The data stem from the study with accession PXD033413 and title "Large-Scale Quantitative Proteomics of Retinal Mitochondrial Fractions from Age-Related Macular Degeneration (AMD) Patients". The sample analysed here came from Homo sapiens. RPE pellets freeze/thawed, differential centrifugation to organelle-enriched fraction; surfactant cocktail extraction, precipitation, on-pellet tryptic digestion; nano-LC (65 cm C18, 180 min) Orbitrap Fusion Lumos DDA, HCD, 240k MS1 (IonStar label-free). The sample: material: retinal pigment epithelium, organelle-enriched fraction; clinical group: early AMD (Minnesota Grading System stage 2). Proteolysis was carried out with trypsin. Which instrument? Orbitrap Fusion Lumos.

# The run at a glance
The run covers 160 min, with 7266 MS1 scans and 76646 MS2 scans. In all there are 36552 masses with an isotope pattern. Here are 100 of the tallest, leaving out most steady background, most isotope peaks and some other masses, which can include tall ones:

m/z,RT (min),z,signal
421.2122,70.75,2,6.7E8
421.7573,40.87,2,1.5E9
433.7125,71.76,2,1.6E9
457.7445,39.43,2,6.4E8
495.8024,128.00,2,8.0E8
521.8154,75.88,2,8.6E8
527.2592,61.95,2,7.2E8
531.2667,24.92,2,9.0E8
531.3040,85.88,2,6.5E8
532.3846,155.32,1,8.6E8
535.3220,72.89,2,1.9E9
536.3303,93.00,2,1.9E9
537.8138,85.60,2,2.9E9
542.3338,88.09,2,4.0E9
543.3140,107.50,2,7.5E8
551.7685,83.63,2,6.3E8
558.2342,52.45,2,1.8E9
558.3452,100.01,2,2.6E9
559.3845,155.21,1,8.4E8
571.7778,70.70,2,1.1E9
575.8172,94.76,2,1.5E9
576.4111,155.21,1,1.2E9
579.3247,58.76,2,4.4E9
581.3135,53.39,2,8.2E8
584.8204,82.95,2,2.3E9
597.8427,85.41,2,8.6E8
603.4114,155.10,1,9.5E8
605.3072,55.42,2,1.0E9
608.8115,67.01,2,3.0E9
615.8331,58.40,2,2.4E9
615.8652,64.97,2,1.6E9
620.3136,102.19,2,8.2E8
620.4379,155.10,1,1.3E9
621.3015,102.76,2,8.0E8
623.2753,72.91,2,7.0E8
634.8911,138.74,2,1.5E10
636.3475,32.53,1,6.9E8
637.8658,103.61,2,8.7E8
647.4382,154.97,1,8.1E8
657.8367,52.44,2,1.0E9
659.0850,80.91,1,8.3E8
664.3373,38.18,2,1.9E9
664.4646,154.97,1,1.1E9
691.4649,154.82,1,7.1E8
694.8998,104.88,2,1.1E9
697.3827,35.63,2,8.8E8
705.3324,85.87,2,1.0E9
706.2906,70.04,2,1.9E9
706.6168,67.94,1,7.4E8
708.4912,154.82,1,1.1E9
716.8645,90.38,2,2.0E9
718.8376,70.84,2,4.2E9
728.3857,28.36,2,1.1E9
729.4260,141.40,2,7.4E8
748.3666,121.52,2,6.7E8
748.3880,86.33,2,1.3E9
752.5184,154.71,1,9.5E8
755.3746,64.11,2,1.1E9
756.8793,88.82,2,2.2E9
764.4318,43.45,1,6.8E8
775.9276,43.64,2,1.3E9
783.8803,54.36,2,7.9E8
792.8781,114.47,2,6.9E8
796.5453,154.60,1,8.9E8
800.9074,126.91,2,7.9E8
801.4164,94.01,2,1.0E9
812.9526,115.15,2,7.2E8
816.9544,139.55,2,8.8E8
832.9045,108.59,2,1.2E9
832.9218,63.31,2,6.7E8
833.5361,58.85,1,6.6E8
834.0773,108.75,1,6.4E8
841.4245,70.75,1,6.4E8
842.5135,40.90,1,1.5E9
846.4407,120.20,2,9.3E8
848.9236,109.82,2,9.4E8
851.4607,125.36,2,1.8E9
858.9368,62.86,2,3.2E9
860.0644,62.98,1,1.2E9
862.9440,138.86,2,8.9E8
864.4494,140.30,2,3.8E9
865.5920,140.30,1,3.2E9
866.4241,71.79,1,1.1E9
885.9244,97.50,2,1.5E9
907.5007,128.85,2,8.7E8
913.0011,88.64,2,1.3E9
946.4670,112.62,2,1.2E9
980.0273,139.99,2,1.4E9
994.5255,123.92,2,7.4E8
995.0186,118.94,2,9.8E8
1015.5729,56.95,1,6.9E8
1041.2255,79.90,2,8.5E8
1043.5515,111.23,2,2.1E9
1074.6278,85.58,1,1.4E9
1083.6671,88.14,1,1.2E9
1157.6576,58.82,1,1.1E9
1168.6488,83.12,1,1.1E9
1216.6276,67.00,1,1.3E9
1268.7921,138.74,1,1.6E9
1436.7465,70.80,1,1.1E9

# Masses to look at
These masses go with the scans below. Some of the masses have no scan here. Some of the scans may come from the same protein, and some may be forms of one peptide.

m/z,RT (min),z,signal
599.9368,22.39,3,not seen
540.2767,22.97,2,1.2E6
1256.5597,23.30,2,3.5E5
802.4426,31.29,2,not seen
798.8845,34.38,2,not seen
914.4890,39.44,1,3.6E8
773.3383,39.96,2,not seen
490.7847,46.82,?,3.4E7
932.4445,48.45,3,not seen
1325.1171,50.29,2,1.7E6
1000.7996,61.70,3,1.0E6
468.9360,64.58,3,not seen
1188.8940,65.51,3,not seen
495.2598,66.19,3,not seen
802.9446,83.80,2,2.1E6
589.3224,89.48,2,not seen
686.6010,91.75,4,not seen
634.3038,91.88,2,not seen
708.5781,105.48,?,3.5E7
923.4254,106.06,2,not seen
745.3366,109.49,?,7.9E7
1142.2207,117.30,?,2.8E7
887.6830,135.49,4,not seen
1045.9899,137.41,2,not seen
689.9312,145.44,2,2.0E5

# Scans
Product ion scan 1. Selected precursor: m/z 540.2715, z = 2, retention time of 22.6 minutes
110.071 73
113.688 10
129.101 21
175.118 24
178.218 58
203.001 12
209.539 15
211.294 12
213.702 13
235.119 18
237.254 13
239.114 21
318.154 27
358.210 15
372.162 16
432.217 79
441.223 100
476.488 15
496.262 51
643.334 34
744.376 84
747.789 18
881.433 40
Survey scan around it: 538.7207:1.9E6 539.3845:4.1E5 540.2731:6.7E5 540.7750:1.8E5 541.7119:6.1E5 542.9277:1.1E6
Matched peaks: {"y1 +R": 175.118, "y4 +PHS": 496.262, "y5 +F": 643.334, "y6 +T": 744.376, "y7 +H": 881.433, "y7++": 441.223, "y7-H2O++": 432.217, "b3-H2O": 318.154, "int(PH)": 235.119, "int(HT)": 239.114, "Imm-H": 110.071}
Candidate: TPHTFPHSR
Est. probability: 0.99
Protein: Pericentriolar material 1 protein (PCM1, Q15154)

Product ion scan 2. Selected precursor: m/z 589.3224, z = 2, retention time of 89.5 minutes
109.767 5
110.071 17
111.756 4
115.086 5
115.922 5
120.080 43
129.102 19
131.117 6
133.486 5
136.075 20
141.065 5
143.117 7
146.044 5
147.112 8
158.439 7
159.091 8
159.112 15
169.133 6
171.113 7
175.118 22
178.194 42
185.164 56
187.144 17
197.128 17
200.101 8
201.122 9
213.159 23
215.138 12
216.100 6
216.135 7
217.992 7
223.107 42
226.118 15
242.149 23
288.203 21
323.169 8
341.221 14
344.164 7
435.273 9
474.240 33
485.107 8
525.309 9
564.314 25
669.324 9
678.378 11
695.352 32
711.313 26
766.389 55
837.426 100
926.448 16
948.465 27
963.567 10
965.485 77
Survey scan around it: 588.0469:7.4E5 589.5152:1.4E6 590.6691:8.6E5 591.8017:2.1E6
Matched peaks: {"y1 +R": 175.118, "y2 +I": 288.203, "y3 +F": 435.273, "y4 +E": 564.314, "y5 +M": 695.352, "y6 +A": 766.389, "y7 +A": 837.426, "y8 +Q": 965.485, "b2 +VL": 213.159, "b3 +Q": 341.221, "y8-NH3": 948.465, "y8-H2O++": 474.240, "a2": 185.164, "int(QA)": 200.101, "int(LQ)": 242.149, "Imm-F": 120.080}
Candidate: VLQAAMEFIR
Est. probability: 0.99
Protein: Lysosomal-trafficking regulator (LYST, Q99698)

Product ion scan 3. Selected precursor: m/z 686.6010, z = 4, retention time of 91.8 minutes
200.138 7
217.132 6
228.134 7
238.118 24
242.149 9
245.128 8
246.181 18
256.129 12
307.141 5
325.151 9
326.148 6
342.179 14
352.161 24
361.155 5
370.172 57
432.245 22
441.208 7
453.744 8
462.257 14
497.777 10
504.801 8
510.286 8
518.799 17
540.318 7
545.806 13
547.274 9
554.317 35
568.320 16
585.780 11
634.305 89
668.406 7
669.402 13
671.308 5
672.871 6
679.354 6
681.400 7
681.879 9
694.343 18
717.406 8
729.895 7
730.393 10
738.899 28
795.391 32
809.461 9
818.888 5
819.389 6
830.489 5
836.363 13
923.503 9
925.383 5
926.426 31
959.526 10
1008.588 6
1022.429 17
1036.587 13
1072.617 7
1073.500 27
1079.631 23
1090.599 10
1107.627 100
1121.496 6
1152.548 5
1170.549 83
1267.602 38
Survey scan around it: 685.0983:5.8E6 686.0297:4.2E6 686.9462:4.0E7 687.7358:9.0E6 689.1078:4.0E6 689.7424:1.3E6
Matched peaks: {"y2 +VK": 246.181, "y4 +GE": 432.245, "y5 +D": 547.274, "y6 +F": 694.343, "y7 +T": 795.391, "y8 +M": 926.426, "y9 +F": 1073.500, "y10 +P": 1170.549, "y10++": 585.780, "y11 +P": 1267.602, "y11++": 634.305, "y15++": 818.888, "b5": 568.320, "b6 +L": 681.400, "b7 +Q": 809.461, "b8 +N": 923.503, "b8++": 462.257, "b9 +L": 1036.587, "b9++": 518.799, "b10 +A": 1107.627, "b10++": 554.317, "b13++ +PGT": 681.879, "b14++ +N": 738.899, "y10-H2O": 1152.548, "b8-NH3++": 453.744, "b9-NH3++": 510.286, "b10-NH3": 1090.599, "b10-NH3++": 545.806, "b13-H2O++": 672.871, "b14-H2O++": 729.895, "b14-NH3++": 730.393, "a10": 1079.631, "int(NL-CO)": 200.138, "int(PF-CO)": 217.132, "int(NL)": 228.134, "int(PGT-H2O)": 238.118, "int(LQ)": 242.149, "int(PF)": 245.128, "int(PGT)": 256.129, "int(PPF)": 342.179, "int(PGTN)": 370.172, "y15++ M+1": 819.389}
Candidate: RKPADLQNLAPGTNPPFMTFDGEVK
Est. probability: 0.99
Protein: Chloride intracellular channel protein 6 (CLIC6, Q96NY7)

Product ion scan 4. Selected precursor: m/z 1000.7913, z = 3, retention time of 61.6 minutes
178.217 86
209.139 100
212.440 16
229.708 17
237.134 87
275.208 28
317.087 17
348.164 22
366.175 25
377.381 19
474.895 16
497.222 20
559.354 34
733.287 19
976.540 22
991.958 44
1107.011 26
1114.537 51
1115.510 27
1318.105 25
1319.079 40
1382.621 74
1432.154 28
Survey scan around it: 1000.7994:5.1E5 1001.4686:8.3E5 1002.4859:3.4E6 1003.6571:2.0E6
Matched peaks: {"y2 +KK": 275.208, "y5 +GQV": 559.354, "y18++": 1107.011, "y21++ +MYQ": 1318.105, "y22++ +E": 1382.621, "y23++ +V": 1432.154, "b2 +HV": 237.134, "b3 +E": 366.175, "b4 +M": 497.222, "b3-H2O": 348.164, "a2": 209.139}
Candidate: HVEMYQWVETEESREYTEDGQVKK
Est. probability: 0.90
Protein: Transmembrane protein 43 (TMEM43, Q9BTV4)

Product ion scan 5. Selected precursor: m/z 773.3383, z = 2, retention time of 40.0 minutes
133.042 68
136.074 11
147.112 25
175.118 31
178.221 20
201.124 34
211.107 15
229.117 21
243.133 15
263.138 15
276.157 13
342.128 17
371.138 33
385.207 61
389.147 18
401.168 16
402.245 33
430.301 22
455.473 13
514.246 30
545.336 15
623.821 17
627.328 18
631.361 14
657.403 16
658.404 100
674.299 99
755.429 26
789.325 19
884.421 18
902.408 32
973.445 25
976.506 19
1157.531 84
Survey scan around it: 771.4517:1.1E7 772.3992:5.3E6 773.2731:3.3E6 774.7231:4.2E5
Matched peaks: {"y1 +K": 147.112, "y2 +E": 276.157, "y6": 674.299, "y7 +D": 789.325, "y8 +I": 902.408, "y9 +A": 973.445, "y11 +PS": 1157.531, "b2 +EV": 229.117, "b3 +C[Carbamidomethyl]": 389.147, "b2-H2O": 211.107, "b3-H2O": 371.138, "a2": 201.124, "int(DPE)": 342.128, "Imm-C(cam)": 133.042}
Candidate: EVC[Carbamidomethyl]PSAIDPEDGEK
Est. probability: 0.99
Protein: Autophagy protein 5 (ATG5, Q9H1Y0)

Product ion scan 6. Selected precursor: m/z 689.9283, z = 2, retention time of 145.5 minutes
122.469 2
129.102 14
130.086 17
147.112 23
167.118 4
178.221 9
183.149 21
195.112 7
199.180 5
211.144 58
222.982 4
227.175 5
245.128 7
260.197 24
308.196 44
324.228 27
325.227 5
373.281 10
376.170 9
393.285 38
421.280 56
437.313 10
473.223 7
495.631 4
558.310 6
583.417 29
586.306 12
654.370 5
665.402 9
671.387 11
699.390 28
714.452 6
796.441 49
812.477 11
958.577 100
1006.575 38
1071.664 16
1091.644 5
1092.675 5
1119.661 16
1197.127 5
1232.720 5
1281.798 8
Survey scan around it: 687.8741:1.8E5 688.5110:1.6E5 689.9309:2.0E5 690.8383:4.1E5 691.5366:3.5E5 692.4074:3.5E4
Matched peaks: {"y1 +K": 147.112, "y2 +I": 260.197, "y3 +L": 373.281, "y5 +PL": 583.417, "y6 +M": 714.452, "y8 +PF": 958.577, "y9 +I": 1071.664, "y11 +PL": 1281.798, "b2 +PP": 195.112, "b3 +L": 308.196, "b4 +I": 421.280, "b6 +PF": 665.402, "b7 +M": 796.441, "b9 +PL": 1006.575, "b10 +L": 1119.661, "y1-H2O": 129.102, "y1-NH3": 130.086, "a2": 167.118, "a4": 393.285, "int(PL-CO)": 183.149, "int(LI-CO)": 199.180, "int(PL)": 211.144, "int(LI)": 227.175, "int(PF)": 245.128, "int(PLI)": 324.228, "int(PFM)": 376.170, "int(PLLI)": 437.313, "int(PFMP)": 473.223, "int(PFMPL)": 586.306, "int(PLIPFM)": 699.390}
Candidate: PPLIPFMPLLIK
Est. probability: 0.99
Protein: Rap guanine nucleotide exchange factor 4 (RAPGEF4, Q8WZA2)

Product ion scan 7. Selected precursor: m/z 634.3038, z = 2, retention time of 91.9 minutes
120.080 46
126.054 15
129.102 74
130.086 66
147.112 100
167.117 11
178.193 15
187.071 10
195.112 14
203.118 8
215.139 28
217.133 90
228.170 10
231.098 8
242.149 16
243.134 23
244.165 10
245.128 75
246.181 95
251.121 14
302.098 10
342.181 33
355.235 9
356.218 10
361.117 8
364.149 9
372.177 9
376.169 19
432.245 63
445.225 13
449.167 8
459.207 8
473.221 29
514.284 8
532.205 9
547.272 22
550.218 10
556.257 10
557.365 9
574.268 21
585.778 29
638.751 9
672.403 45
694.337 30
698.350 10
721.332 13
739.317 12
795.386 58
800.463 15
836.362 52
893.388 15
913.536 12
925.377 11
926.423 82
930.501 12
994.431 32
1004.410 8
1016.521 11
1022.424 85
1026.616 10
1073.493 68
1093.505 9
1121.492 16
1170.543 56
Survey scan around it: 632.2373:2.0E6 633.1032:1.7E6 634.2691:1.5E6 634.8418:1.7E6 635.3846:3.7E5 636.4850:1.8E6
Against scan 3, this peptide measures about 1475.78 Da lighter. The peaks in common include that scan's y4, y5, y6, y7, y8, y9, y10 and y10++.
Matched peaks: {"y1 +K": 147.112, "y2 +V": 246.181, "y4 +GE": 432.245, "y5 +D": 547.272, "y6 +F": 694.337, "y7 +T": 795.386, "y8 +M": 926.423, "y9 +F": 1073.493, "y10 +P": 1170.543, "y10++": 585.778, "b2 +PP": 195.112, "b3 +F": 342.181, "b4 +M": 473.221, "b5 +T": 574.268, "b6 +F": 721.332, "b7 +D": 836.362, "b8 +G": 893.388, "b9 +E": 1022.424, "b10 +V": 1121.492, "y1-H2O": 129.102, "y1-NH3": 130.086, "y2-H2O": 228.170, "b5-H2O": 556.257, "b9-H2O": 1004.410, "a2": 167.117, "a4": 445.225, "a9": 994.431, "a10": 1093.505, "int(GE)": 187.071, "int(PF-CO)": 217.133, "int(PF)": 245.128, "int(DGE)": 302.098, "int(TFD)": 364.149, "int(PFM)": 376.169, "int(FDGE)": 449.167, "Imm-F": 120.080}
Candidate: PPFMTFDGEVK
Est. probability: 0.99
Protein: Chloride intracellular channel protein 6 (CLIC6, Q96NY7)

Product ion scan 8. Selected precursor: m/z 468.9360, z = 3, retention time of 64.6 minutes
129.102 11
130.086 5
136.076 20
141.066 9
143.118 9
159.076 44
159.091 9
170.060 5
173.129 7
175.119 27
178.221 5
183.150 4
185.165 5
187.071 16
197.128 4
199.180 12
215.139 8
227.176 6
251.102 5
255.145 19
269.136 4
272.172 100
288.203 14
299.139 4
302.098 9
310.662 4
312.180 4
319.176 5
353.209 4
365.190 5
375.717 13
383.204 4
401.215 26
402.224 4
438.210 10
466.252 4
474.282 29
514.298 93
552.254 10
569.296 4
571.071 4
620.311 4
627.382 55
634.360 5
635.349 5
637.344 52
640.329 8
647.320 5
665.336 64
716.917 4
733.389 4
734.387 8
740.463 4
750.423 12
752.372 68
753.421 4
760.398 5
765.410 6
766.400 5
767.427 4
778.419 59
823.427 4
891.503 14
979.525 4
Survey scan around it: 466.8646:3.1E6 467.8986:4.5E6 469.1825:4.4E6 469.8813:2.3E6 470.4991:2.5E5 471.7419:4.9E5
Matched peaks: {"y1 +R": 175.119, "y2 +P": 272.172, "y3 +E": 401.215, "y4 +L": 514.298, "y5 +I": 627.382, "y6 +I": 740.463, "b5": 438.210, "b7 +GG": 552.254, "b8 +L": 665.336, "b9 +I": 778.419, "b10 +I": 891.503, "y2-NH3": 255.145, "y3-H2O": 383.204, "b8-H2O": 647.320, "a9": 750.423, "int(LI-CO)": 199.180, "int(LI)": 227.176}
Candidate: GSGVHGGLIILEPR
Est. probability: 0.99
Protein: Liprin-beta-2 (PPFIBP2, Q8ND30)
Probably mixed in: DADYWLR (2+, m/z 469.72): b2 187.071, y2 288.203, b3 302.098, y3 474.282, y4 637.344, y5 752.372

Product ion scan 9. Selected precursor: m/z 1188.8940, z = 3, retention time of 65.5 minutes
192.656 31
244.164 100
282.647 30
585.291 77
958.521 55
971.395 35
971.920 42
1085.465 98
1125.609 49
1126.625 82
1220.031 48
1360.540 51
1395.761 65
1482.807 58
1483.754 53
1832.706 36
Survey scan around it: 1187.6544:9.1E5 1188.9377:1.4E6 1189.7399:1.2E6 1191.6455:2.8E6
Matched peaks: {"y2 +PK": 244.164, "y9": 958.521, "y11 +PA": 1126.625, "y14 +PTA": 1395.761, "y15 +S": 1482.807, "b12": 1360.540, "b17": 1832.706, "b20++ +HLS": 1085.465, "b23++ +PTA": 1220.031}
Candidate: VEDATEREEEGDEGGQTHLSPTAPAPSAQLFAPK
Est. probability: 0.60
Protein: Myotubularin-related protein 5 (SBF1, O95248), if the peptide is right

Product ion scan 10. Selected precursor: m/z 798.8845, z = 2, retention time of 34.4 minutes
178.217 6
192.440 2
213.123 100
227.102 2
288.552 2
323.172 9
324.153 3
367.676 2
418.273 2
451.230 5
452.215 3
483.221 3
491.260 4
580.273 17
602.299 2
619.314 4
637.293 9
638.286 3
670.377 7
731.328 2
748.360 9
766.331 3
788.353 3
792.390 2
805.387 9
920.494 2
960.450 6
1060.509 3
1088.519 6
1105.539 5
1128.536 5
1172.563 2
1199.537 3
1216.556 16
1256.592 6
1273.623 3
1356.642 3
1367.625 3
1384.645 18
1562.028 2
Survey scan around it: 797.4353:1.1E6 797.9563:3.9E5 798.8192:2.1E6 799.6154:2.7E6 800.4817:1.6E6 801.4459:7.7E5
Matched peaks: {"y5": 619.314, "y6 +E": 748.360, "b9": 1105.539, "y6-NH3": 731.328, "b8-NH3": 960.450, "b9-NH3": 1088.519, "b10-H2O": 1216.556}
Candidate: RETLSFNEQETNK isolated at M+1
Est. probability: 0.55
Protein: Intraflagellar transport protein 140 homolog (IFT140, Q96RY7), if the peptide is right

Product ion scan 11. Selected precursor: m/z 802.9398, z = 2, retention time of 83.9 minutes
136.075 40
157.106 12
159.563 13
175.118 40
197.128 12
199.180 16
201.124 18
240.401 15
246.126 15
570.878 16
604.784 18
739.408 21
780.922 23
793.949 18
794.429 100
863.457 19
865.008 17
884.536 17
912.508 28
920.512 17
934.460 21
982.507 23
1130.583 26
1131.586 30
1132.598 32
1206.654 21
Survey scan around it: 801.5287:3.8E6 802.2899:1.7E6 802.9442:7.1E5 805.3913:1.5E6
Matched peaks: {"y1 +R": 175.118, "y7": 863.457, "y10 +ELT": 1206.654, "b8": 912.508, "prec-H2O++": 793.949, "prec-NH3++": 794.429, "Imm-Y": 136.075}
Candidate: RIEELTGLLNQYR
Est. probability: 0.90
Protein: Liprin-beta-2 (PPFIBP2, Q8ND30)

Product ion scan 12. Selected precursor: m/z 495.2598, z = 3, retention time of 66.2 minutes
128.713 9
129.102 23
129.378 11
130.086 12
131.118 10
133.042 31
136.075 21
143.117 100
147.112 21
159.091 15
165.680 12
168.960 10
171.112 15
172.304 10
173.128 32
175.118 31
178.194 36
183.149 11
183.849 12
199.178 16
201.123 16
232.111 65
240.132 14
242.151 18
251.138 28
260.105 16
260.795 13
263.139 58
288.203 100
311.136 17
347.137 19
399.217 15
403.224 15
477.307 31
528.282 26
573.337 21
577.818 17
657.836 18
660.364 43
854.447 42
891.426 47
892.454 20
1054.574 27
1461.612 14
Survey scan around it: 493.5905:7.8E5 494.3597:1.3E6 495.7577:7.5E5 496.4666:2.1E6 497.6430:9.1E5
Matched peaks: {"y1 +R": 175.118, "y2 +L": 288.203, "y3 +D": 403.224, "y5 +VA": 573.337, "y6 +S": 660.364, "y7++ +H": 399.217, "y8 +G": 854.447, "y10 +SL": 1054.574, "b2 +GI": 171.112, "a2": 143.117, "int(C[Carbamidomethyl]VS)": 347.137, "Imm-C(cam)": 133.042}
Candidate: GIC[Carbamidomethyl]VSLGHSVADLR
Est. probability: 0.99
Protein: N-acetylglucosamine-6-phosphate deacetylase (AMDHD2, Q9Y303)

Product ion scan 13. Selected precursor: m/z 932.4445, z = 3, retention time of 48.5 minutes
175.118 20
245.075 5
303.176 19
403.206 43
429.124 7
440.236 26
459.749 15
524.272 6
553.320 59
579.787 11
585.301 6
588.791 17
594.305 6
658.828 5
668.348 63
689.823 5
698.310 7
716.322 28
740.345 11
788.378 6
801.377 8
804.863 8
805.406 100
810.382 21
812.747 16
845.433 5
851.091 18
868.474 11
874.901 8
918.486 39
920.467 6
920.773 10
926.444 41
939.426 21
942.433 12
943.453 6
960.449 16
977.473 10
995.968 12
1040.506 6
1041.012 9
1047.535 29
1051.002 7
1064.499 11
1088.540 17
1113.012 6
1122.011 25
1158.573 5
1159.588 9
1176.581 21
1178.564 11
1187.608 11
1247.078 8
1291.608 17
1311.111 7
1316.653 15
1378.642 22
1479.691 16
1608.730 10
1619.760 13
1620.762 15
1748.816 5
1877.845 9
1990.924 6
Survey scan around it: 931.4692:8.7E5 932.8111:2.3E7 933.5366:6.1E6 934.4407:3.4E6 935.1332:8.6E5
Matched peaks: {"y1 +R": 175.118, "y2 +Q": 303.176, "y3 +H": 440.236, "y4 +L": 553.320, "y5 +D": 668.348, "y6 +H": 805.406, "y6++": 403.206, "y7 +I": 918.486, "y7++": 459.749, "y8 +E": 1047.535, "y8++": 524.272, "y9 +E": 1176.581, "y9++": 588.791, "y10 +D": 1291.608, "y11 +S": 1378.642, "y11++": 689.823, "y12 +T": 1479.691, "y12++": 740.345, "y13 +E": 1608.730, "y13++": 804.863, "y17++": 1040.506, "y20+++ +SIR": 812.747, "y21+++ +D": 851.091, "b2 +ED": 245.075, "b6": 716.322, "b8 +PF": 960.449, "b9 +K": 1088.540, "b10 +V": 1187.608, "b10++": 594.305, "b11 +E": 1316.653, "b11++": 658.828, "b14 +TSD": 1619.760, "b14++": 810.382, "b15 +E": 1748.816, "b15++": 874.901, "b16 +E": 1877.845, "b16++": 939.426, "b17 +I": 1990.924, "b17++": 995.968, "b18++ +H": 1064.499, "b19++ +D": 1122.011, "b20++ +L": 1178.564, "b21++ +H": 1247.078, "b22++ +Q": 1311.111, "y6-NH3": 788.378, "y9-H2O": 1158.573, "y9-H2O++": 579.787, "b4-H2O": 429.124, "b6-H2O": 698.310, "b8-H2O": 942.433, "b10-H2O++": 585.301, "b14-H2O++": 801.377, "b19-H2O++": 1113.012, "prec-H2O+++": 926.444, "y17++ M+1": 1041.012, "b14 M+1": 1620.762}
Candidate: EDDSIRPFKVETSDEEIHDLHQR
Est. probability: 0.99
Protein: Epoxide hydrolase 1 (EPHX1, P07099)

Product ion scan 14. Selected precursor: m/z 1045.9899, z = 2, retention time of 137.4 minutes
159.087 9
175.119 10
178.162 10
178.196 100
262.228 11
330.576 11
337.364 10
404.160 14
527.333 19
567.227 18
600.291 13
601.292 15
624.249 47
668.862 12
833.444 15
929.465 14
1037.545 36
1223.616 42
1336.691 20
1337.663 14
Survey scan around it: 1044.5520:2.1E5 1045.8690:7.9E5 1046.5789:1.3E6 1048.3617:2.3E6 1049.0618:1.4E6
Matched peaks: {"y1 +R": 175.119, "y5": 527.333, "y10": 1037.545, "y12 +AD": 1223.616, "y13 +I": 1336.691, "y13++": 668.862, "b3 +C[Pyro-carbamidomethyl]IF": 404.160, "b4 +Y": 567.227, "b5 +G": 624.249}
Candidate: C[Pyro-carbamidomethyl]IFYGMIADGTHTNPAALR
Est. probability: 0.40
Protein: N-acetylglucosamine-6-phosphate deacetylase (AMDHD2, Q9Y303), if the peptide is right

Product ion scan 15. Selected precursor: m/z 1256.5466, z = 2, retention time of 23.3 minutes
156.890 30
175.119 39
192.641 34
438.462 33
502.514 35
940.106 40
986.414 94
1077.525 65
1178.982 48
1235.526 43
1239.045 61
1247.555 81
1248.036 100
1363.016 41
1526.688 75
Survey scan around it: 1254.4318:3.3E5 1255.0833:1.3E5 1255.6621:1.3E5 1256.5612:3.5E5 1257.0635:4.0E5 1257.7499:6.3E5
Matched peaks: {"y1 +R": 175.119, "y13": 1526.688, "b10": 986.414, "prec-H2O++": 1247.555, "prec-NH3++": 1248.036}
Candidate: ADAGEDRVGDGPQQEPGEDEERR
Est. probability: 0.60
Protein: Chloride intracellular channel protein 6 (CLIC6, Q96NY7), if the peptide is right

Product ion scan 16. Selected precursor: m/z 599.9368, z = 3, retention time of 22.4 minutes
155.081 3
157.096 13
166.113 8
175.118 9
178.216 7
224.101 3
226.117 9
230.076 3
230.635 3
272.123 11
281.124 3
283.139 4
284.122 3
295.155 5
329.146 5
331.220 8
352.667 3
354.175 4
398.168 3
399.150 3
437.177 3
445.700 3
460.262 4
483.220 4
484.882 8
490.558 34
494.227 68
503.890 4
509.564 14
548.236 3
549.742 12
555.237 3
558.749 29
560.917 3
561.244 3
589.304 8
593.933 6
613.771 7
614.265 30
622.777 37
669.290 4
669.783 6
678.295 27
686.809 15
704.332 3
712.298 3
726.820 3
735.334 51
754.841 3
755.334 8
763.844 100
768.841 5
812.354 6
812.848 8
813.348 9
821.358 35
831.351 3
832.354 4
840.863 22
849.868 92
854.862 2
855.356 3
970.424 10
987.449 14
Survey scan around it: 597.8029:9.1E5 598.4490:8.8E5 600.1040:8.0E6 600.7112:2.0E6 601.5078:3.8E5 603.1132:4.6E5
Matched peaks: {"y1 +R": 175.118, "y2 +R": 331.220, "y2++": 166.113, "y3 +E": 460.262, "y3++": 230.635, "y4 +E": 589.304, "y4++": 295.155, "y5 +D": 704.332, "y5++": 352.667, "y7++ +GE": 445.700, "y8 +P": 987.449, "y8++": 494.227, "y9++ +E": 558.749, "y10++ +Q": 622.777, "y11++ +Q": 686.809, "y12++ +P": 735.334, "y13++ +G": 763.844, "y13+++": 509.564, "y14++ +D": 821.358, "y15++ +G": 849.868, "b2 +VG": 157.096, "b3 +D": 272.123, "b4 +G": 329.146, "b15++": 812.354, "y8-NH3": 970.424, "y9-H2O++": 549.742, "y10-H2O++": 613.771, "y10-NH3++": 614.265, "y11-NH3++": 678.295, "y12-NH3++": 726.820, "y13-H2O++": 754.841, "y13-NH3++": 755.334, "y14-NH3++": 812.848, "y15-H2O++": 840.863, "prec-H2O+++": 593.933, "int(GP)": 155.081, "int(PQ)": 226.117, "int(GDG)": 230.076, "int(GPQ)": 283.139, "int(EPG)": 284.122, "int(PQQ)": 354.175, "int(DGPQ)": 398.168, "int(PGED)": 399.150, "int(PQQE)": 483.220, "y14-NH3++ M+1": 813.348}
Candidate: VGDGPQQEPGEDEERR
Est. probability: 0.99
Protein: Chloride intracellular channel protein 6 (CLIC6, Q96NY7)

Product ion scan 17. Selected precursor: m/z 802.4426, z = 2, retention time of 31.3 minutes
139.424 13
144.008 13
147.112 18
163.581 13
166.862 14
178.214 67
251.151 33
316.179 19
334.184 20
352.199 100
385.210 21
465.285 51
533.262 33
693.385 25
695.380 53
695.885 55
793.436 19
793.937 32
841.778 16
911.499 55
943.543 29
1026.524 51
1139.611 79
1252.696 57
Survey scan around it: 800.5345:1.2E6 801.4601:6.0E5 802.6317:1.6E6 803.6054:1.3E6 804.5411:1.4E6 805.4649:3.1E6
Matched peaks: {"y1 +K": 147.112, "y4 +EQE": 533.262, "y7 +HLK": 911.499, "y8 +D": 1026.524, "y9 +I": 1139.611, "y10 +L": 1252.696, "y11++ +H": 695.380, "b3 +LTH": 352.199, "b4 +L": 465.285, "b8": 943.543, "b3-H2O": 334.184, "prec-H2O++": 793.436, "prec-NH3++": 793.937, "int(HL)": 251.151, "y11++ M+1": 695.885}
Candidate: LTHLIDHLKEQEK
Est. probability: 0.99
Protein: Pericentriolar material 1 protein (PCM1, Q15154)

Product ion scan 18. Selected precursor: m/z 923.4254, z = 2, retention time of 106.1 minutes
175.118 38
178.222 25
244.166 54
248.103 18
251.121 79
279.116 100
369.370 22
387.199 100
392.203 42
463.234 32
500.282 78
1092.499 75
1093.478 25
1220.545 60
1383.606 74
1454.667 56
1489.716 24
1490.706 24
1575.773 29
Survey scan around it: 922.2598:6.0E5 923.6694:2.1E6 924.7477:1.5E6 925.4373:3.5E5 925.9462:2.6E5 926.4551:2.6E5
Matched peaks: {"y1 +R": 175.118, "y3 +PD": 387.199, "y4 +I": 500.282, "y9": 1092.499, "y10 +Q": 1220.545, "y11 +Y": 1383.606, "y12 +A": 1454.667, "b2 +MF": 279.116, "b3 +L": 392.203, "b4 +A": 463.234, "a2": 251.121}
Candidate: MFLAYQDQSFDIPDR
Est. probability: 0.99
Protein: Lysosomal-trafficking regulator (LYST, Q99698)

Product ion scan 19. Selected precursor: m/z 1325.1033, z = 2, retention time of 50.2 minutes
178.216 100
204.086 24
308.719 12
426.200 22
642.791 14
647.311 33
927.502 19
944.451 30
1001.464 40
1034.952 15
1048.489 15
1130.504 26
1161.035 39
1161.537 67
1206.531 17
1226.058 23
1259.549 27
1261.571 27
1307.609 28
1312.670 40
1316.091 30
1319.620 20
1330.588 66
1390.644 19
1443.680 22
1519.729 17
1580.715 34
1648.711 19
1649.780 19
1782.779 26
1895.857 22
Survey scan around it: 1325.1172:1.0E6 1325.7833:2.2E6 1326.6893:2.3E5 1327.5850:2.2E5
Matched peaks: {"y7": 647.311, "y10 +PAE": 944.451, "y11 +G": 1001.464, "y12 +E": 1130.504, "y13 +E": 1259.549, "y14 +A": 1330.588, "y15 +L": 1443.680, "y16 +H": 1580.715, "y18 +SN[Deamidated]": 1782.779, "y19 +L": 1895.857, "y23++": 1161.035, "b5": 426.200, "b12": 1206.531, "b13 +L": 1319.620, "b14 +A": 1390.644, "b15 +E": 1519.729, "prec-H2O++": 1316.091, "y23++ M+1": 1161.537}
Candidate: GAAEPEAQLSN[Deamidated]HLAEEGPAEGSGEAAR
Est. probability: 0.85
Protein: Chloride intracellular channel protein 6 (CLIC6, Q96NY7)

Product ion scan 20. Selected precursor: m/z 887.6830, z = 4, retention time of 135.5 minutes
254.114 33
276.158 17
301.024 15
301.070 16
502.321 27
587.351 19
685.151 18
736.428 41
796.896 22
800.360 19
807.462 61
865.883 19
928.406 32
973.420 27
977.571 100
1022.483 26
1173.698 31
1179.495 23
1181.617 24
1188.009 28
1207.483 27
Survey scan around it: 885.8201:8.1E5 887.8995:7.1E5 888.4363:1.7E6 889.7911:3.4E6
Matched peaks: {"y2 +EK": 276.158, "y4 +IL": 502.321, "y6 +AY": 736.428, "y7 +A": 807.462, "y9 +GL": 977.571, "y11 +PV": 1173.698, "y11++": 587.351, "b15++": 865.883, "b18++ +GSA": 973.420, "b22++": 1188.009, "b22-NH3++": 1179.495}
Candidate: ESGYMHIQ[Ammonia-loss]C[Carbamidomethyl]TKPDTVGSALNDSPVGLAAYILEK
Est. probability: 0.20
Close rivals: ESGYMHIQC[Carbamidomethyl]TKPDTVGSALN[Ammonia-loss]DSPVGLAAYILEK, 0.05
The peaks do not settle the modification site.
Protein: Epoxide hydrolase 1 (EPHX1, P07099), if the peptide is right

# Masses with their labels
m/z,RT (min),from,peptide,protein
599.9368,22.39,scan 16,VGDGPQQEPGEDEERR,CLIC6
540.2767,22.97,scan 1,TPHTFPHSR,PCM1
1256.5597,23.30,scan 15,ADAGEDRVGDGPQQEPGEDEERR (uncertain),"CLIC6, if the peptide is right"
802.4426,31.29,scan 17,LTHLIDHLKEQEK,PCM1
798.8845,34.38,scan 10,RETLSFNEQETNK isolated at M+1 (uncertain),"IFT140, if the peptide is right"
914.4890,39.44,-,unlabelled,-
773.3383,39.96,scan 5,EVC[Carbamidomethyl]PSAIDPEDGEK,ATG5
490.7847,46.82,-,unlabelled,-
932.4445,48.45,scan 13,EDDSIRPFKVETSDEEIHDLHQR,EPHX1
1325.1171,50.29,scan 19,GAAEPEAQLSN[Deamidated]HLAEEGPAEGSGEAAR,CLIC6
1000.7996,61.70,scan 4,HVEMYQWVETEESREYTEDGQVKK,TMEM43
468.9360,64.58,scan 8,GSGVHGGLIILEPR,PPFIBP2
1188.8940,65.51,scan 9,VEDATEREEEGDEGGQTHLSPTAPAPSAQLFAPK (uncertain),"SBF1, if the peptide is right"
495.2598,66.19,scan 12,GIC[Carbamidomethyl]VSLGHSVADLR,AMDHD2
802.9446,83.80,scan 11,RIEELTGLLNQYR,PPFIBP2
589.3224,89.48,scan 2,VLQAAMEFIR,LYST
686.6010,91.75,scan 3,RKPADLQNLAPGTNPPFMTFDGEVK,CLIC6
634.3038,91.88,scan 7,PPFMTFDGEVK,CLIC6
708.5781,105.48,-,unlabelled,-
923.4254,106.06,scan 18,MFLAYQDQSFDIPDR,LYST
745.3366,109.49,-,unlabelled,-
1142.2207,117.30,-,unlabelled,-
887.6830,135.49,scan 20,ESGYMHIQ[Ammonia-loss]C[Carbamidomethyl]TKPDTVGSALNDSPVGLAAYILEK (only a guess),"EPHX1, if the peptide is right"
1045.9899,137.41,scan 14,C[Pyro-carbamidomethyl]IFYGMIADGTHTNPAALR (only a guess),"AMDHD2, if the peptide is right"
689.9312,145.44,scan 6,PPLIPFMPLLIK,RAPGEF4

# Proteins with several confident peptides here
- Scans 1 and 17: 2 peptides of Pericentriolar material 1 protein (PCM1, Q15154). These scans cover residues 79-87 and 239-251 of its 2024 residues.
- Scans 2 and 18: 2 peptides of Lysosomal-trafficking regulator (LYST, Q99698). These scans cover residues 2552-2561 and 3256-3270 of its 3801 residues.
- Scans 3, 7, 16 and 19: 4 peptides of Chloride intracellular channel protein 6 (CLIC6, Q96NY7). These scans cover residues 359-374, 405-431 and 513-537 of its 704 residues. Scan 15 may belong here too.
- Scans 8 and 11: 2 peptides of Liprin-beta-2 (PPFIBP2, Q8ND30). These scans cover residues 299-311 and 741-754 of its 876 residues.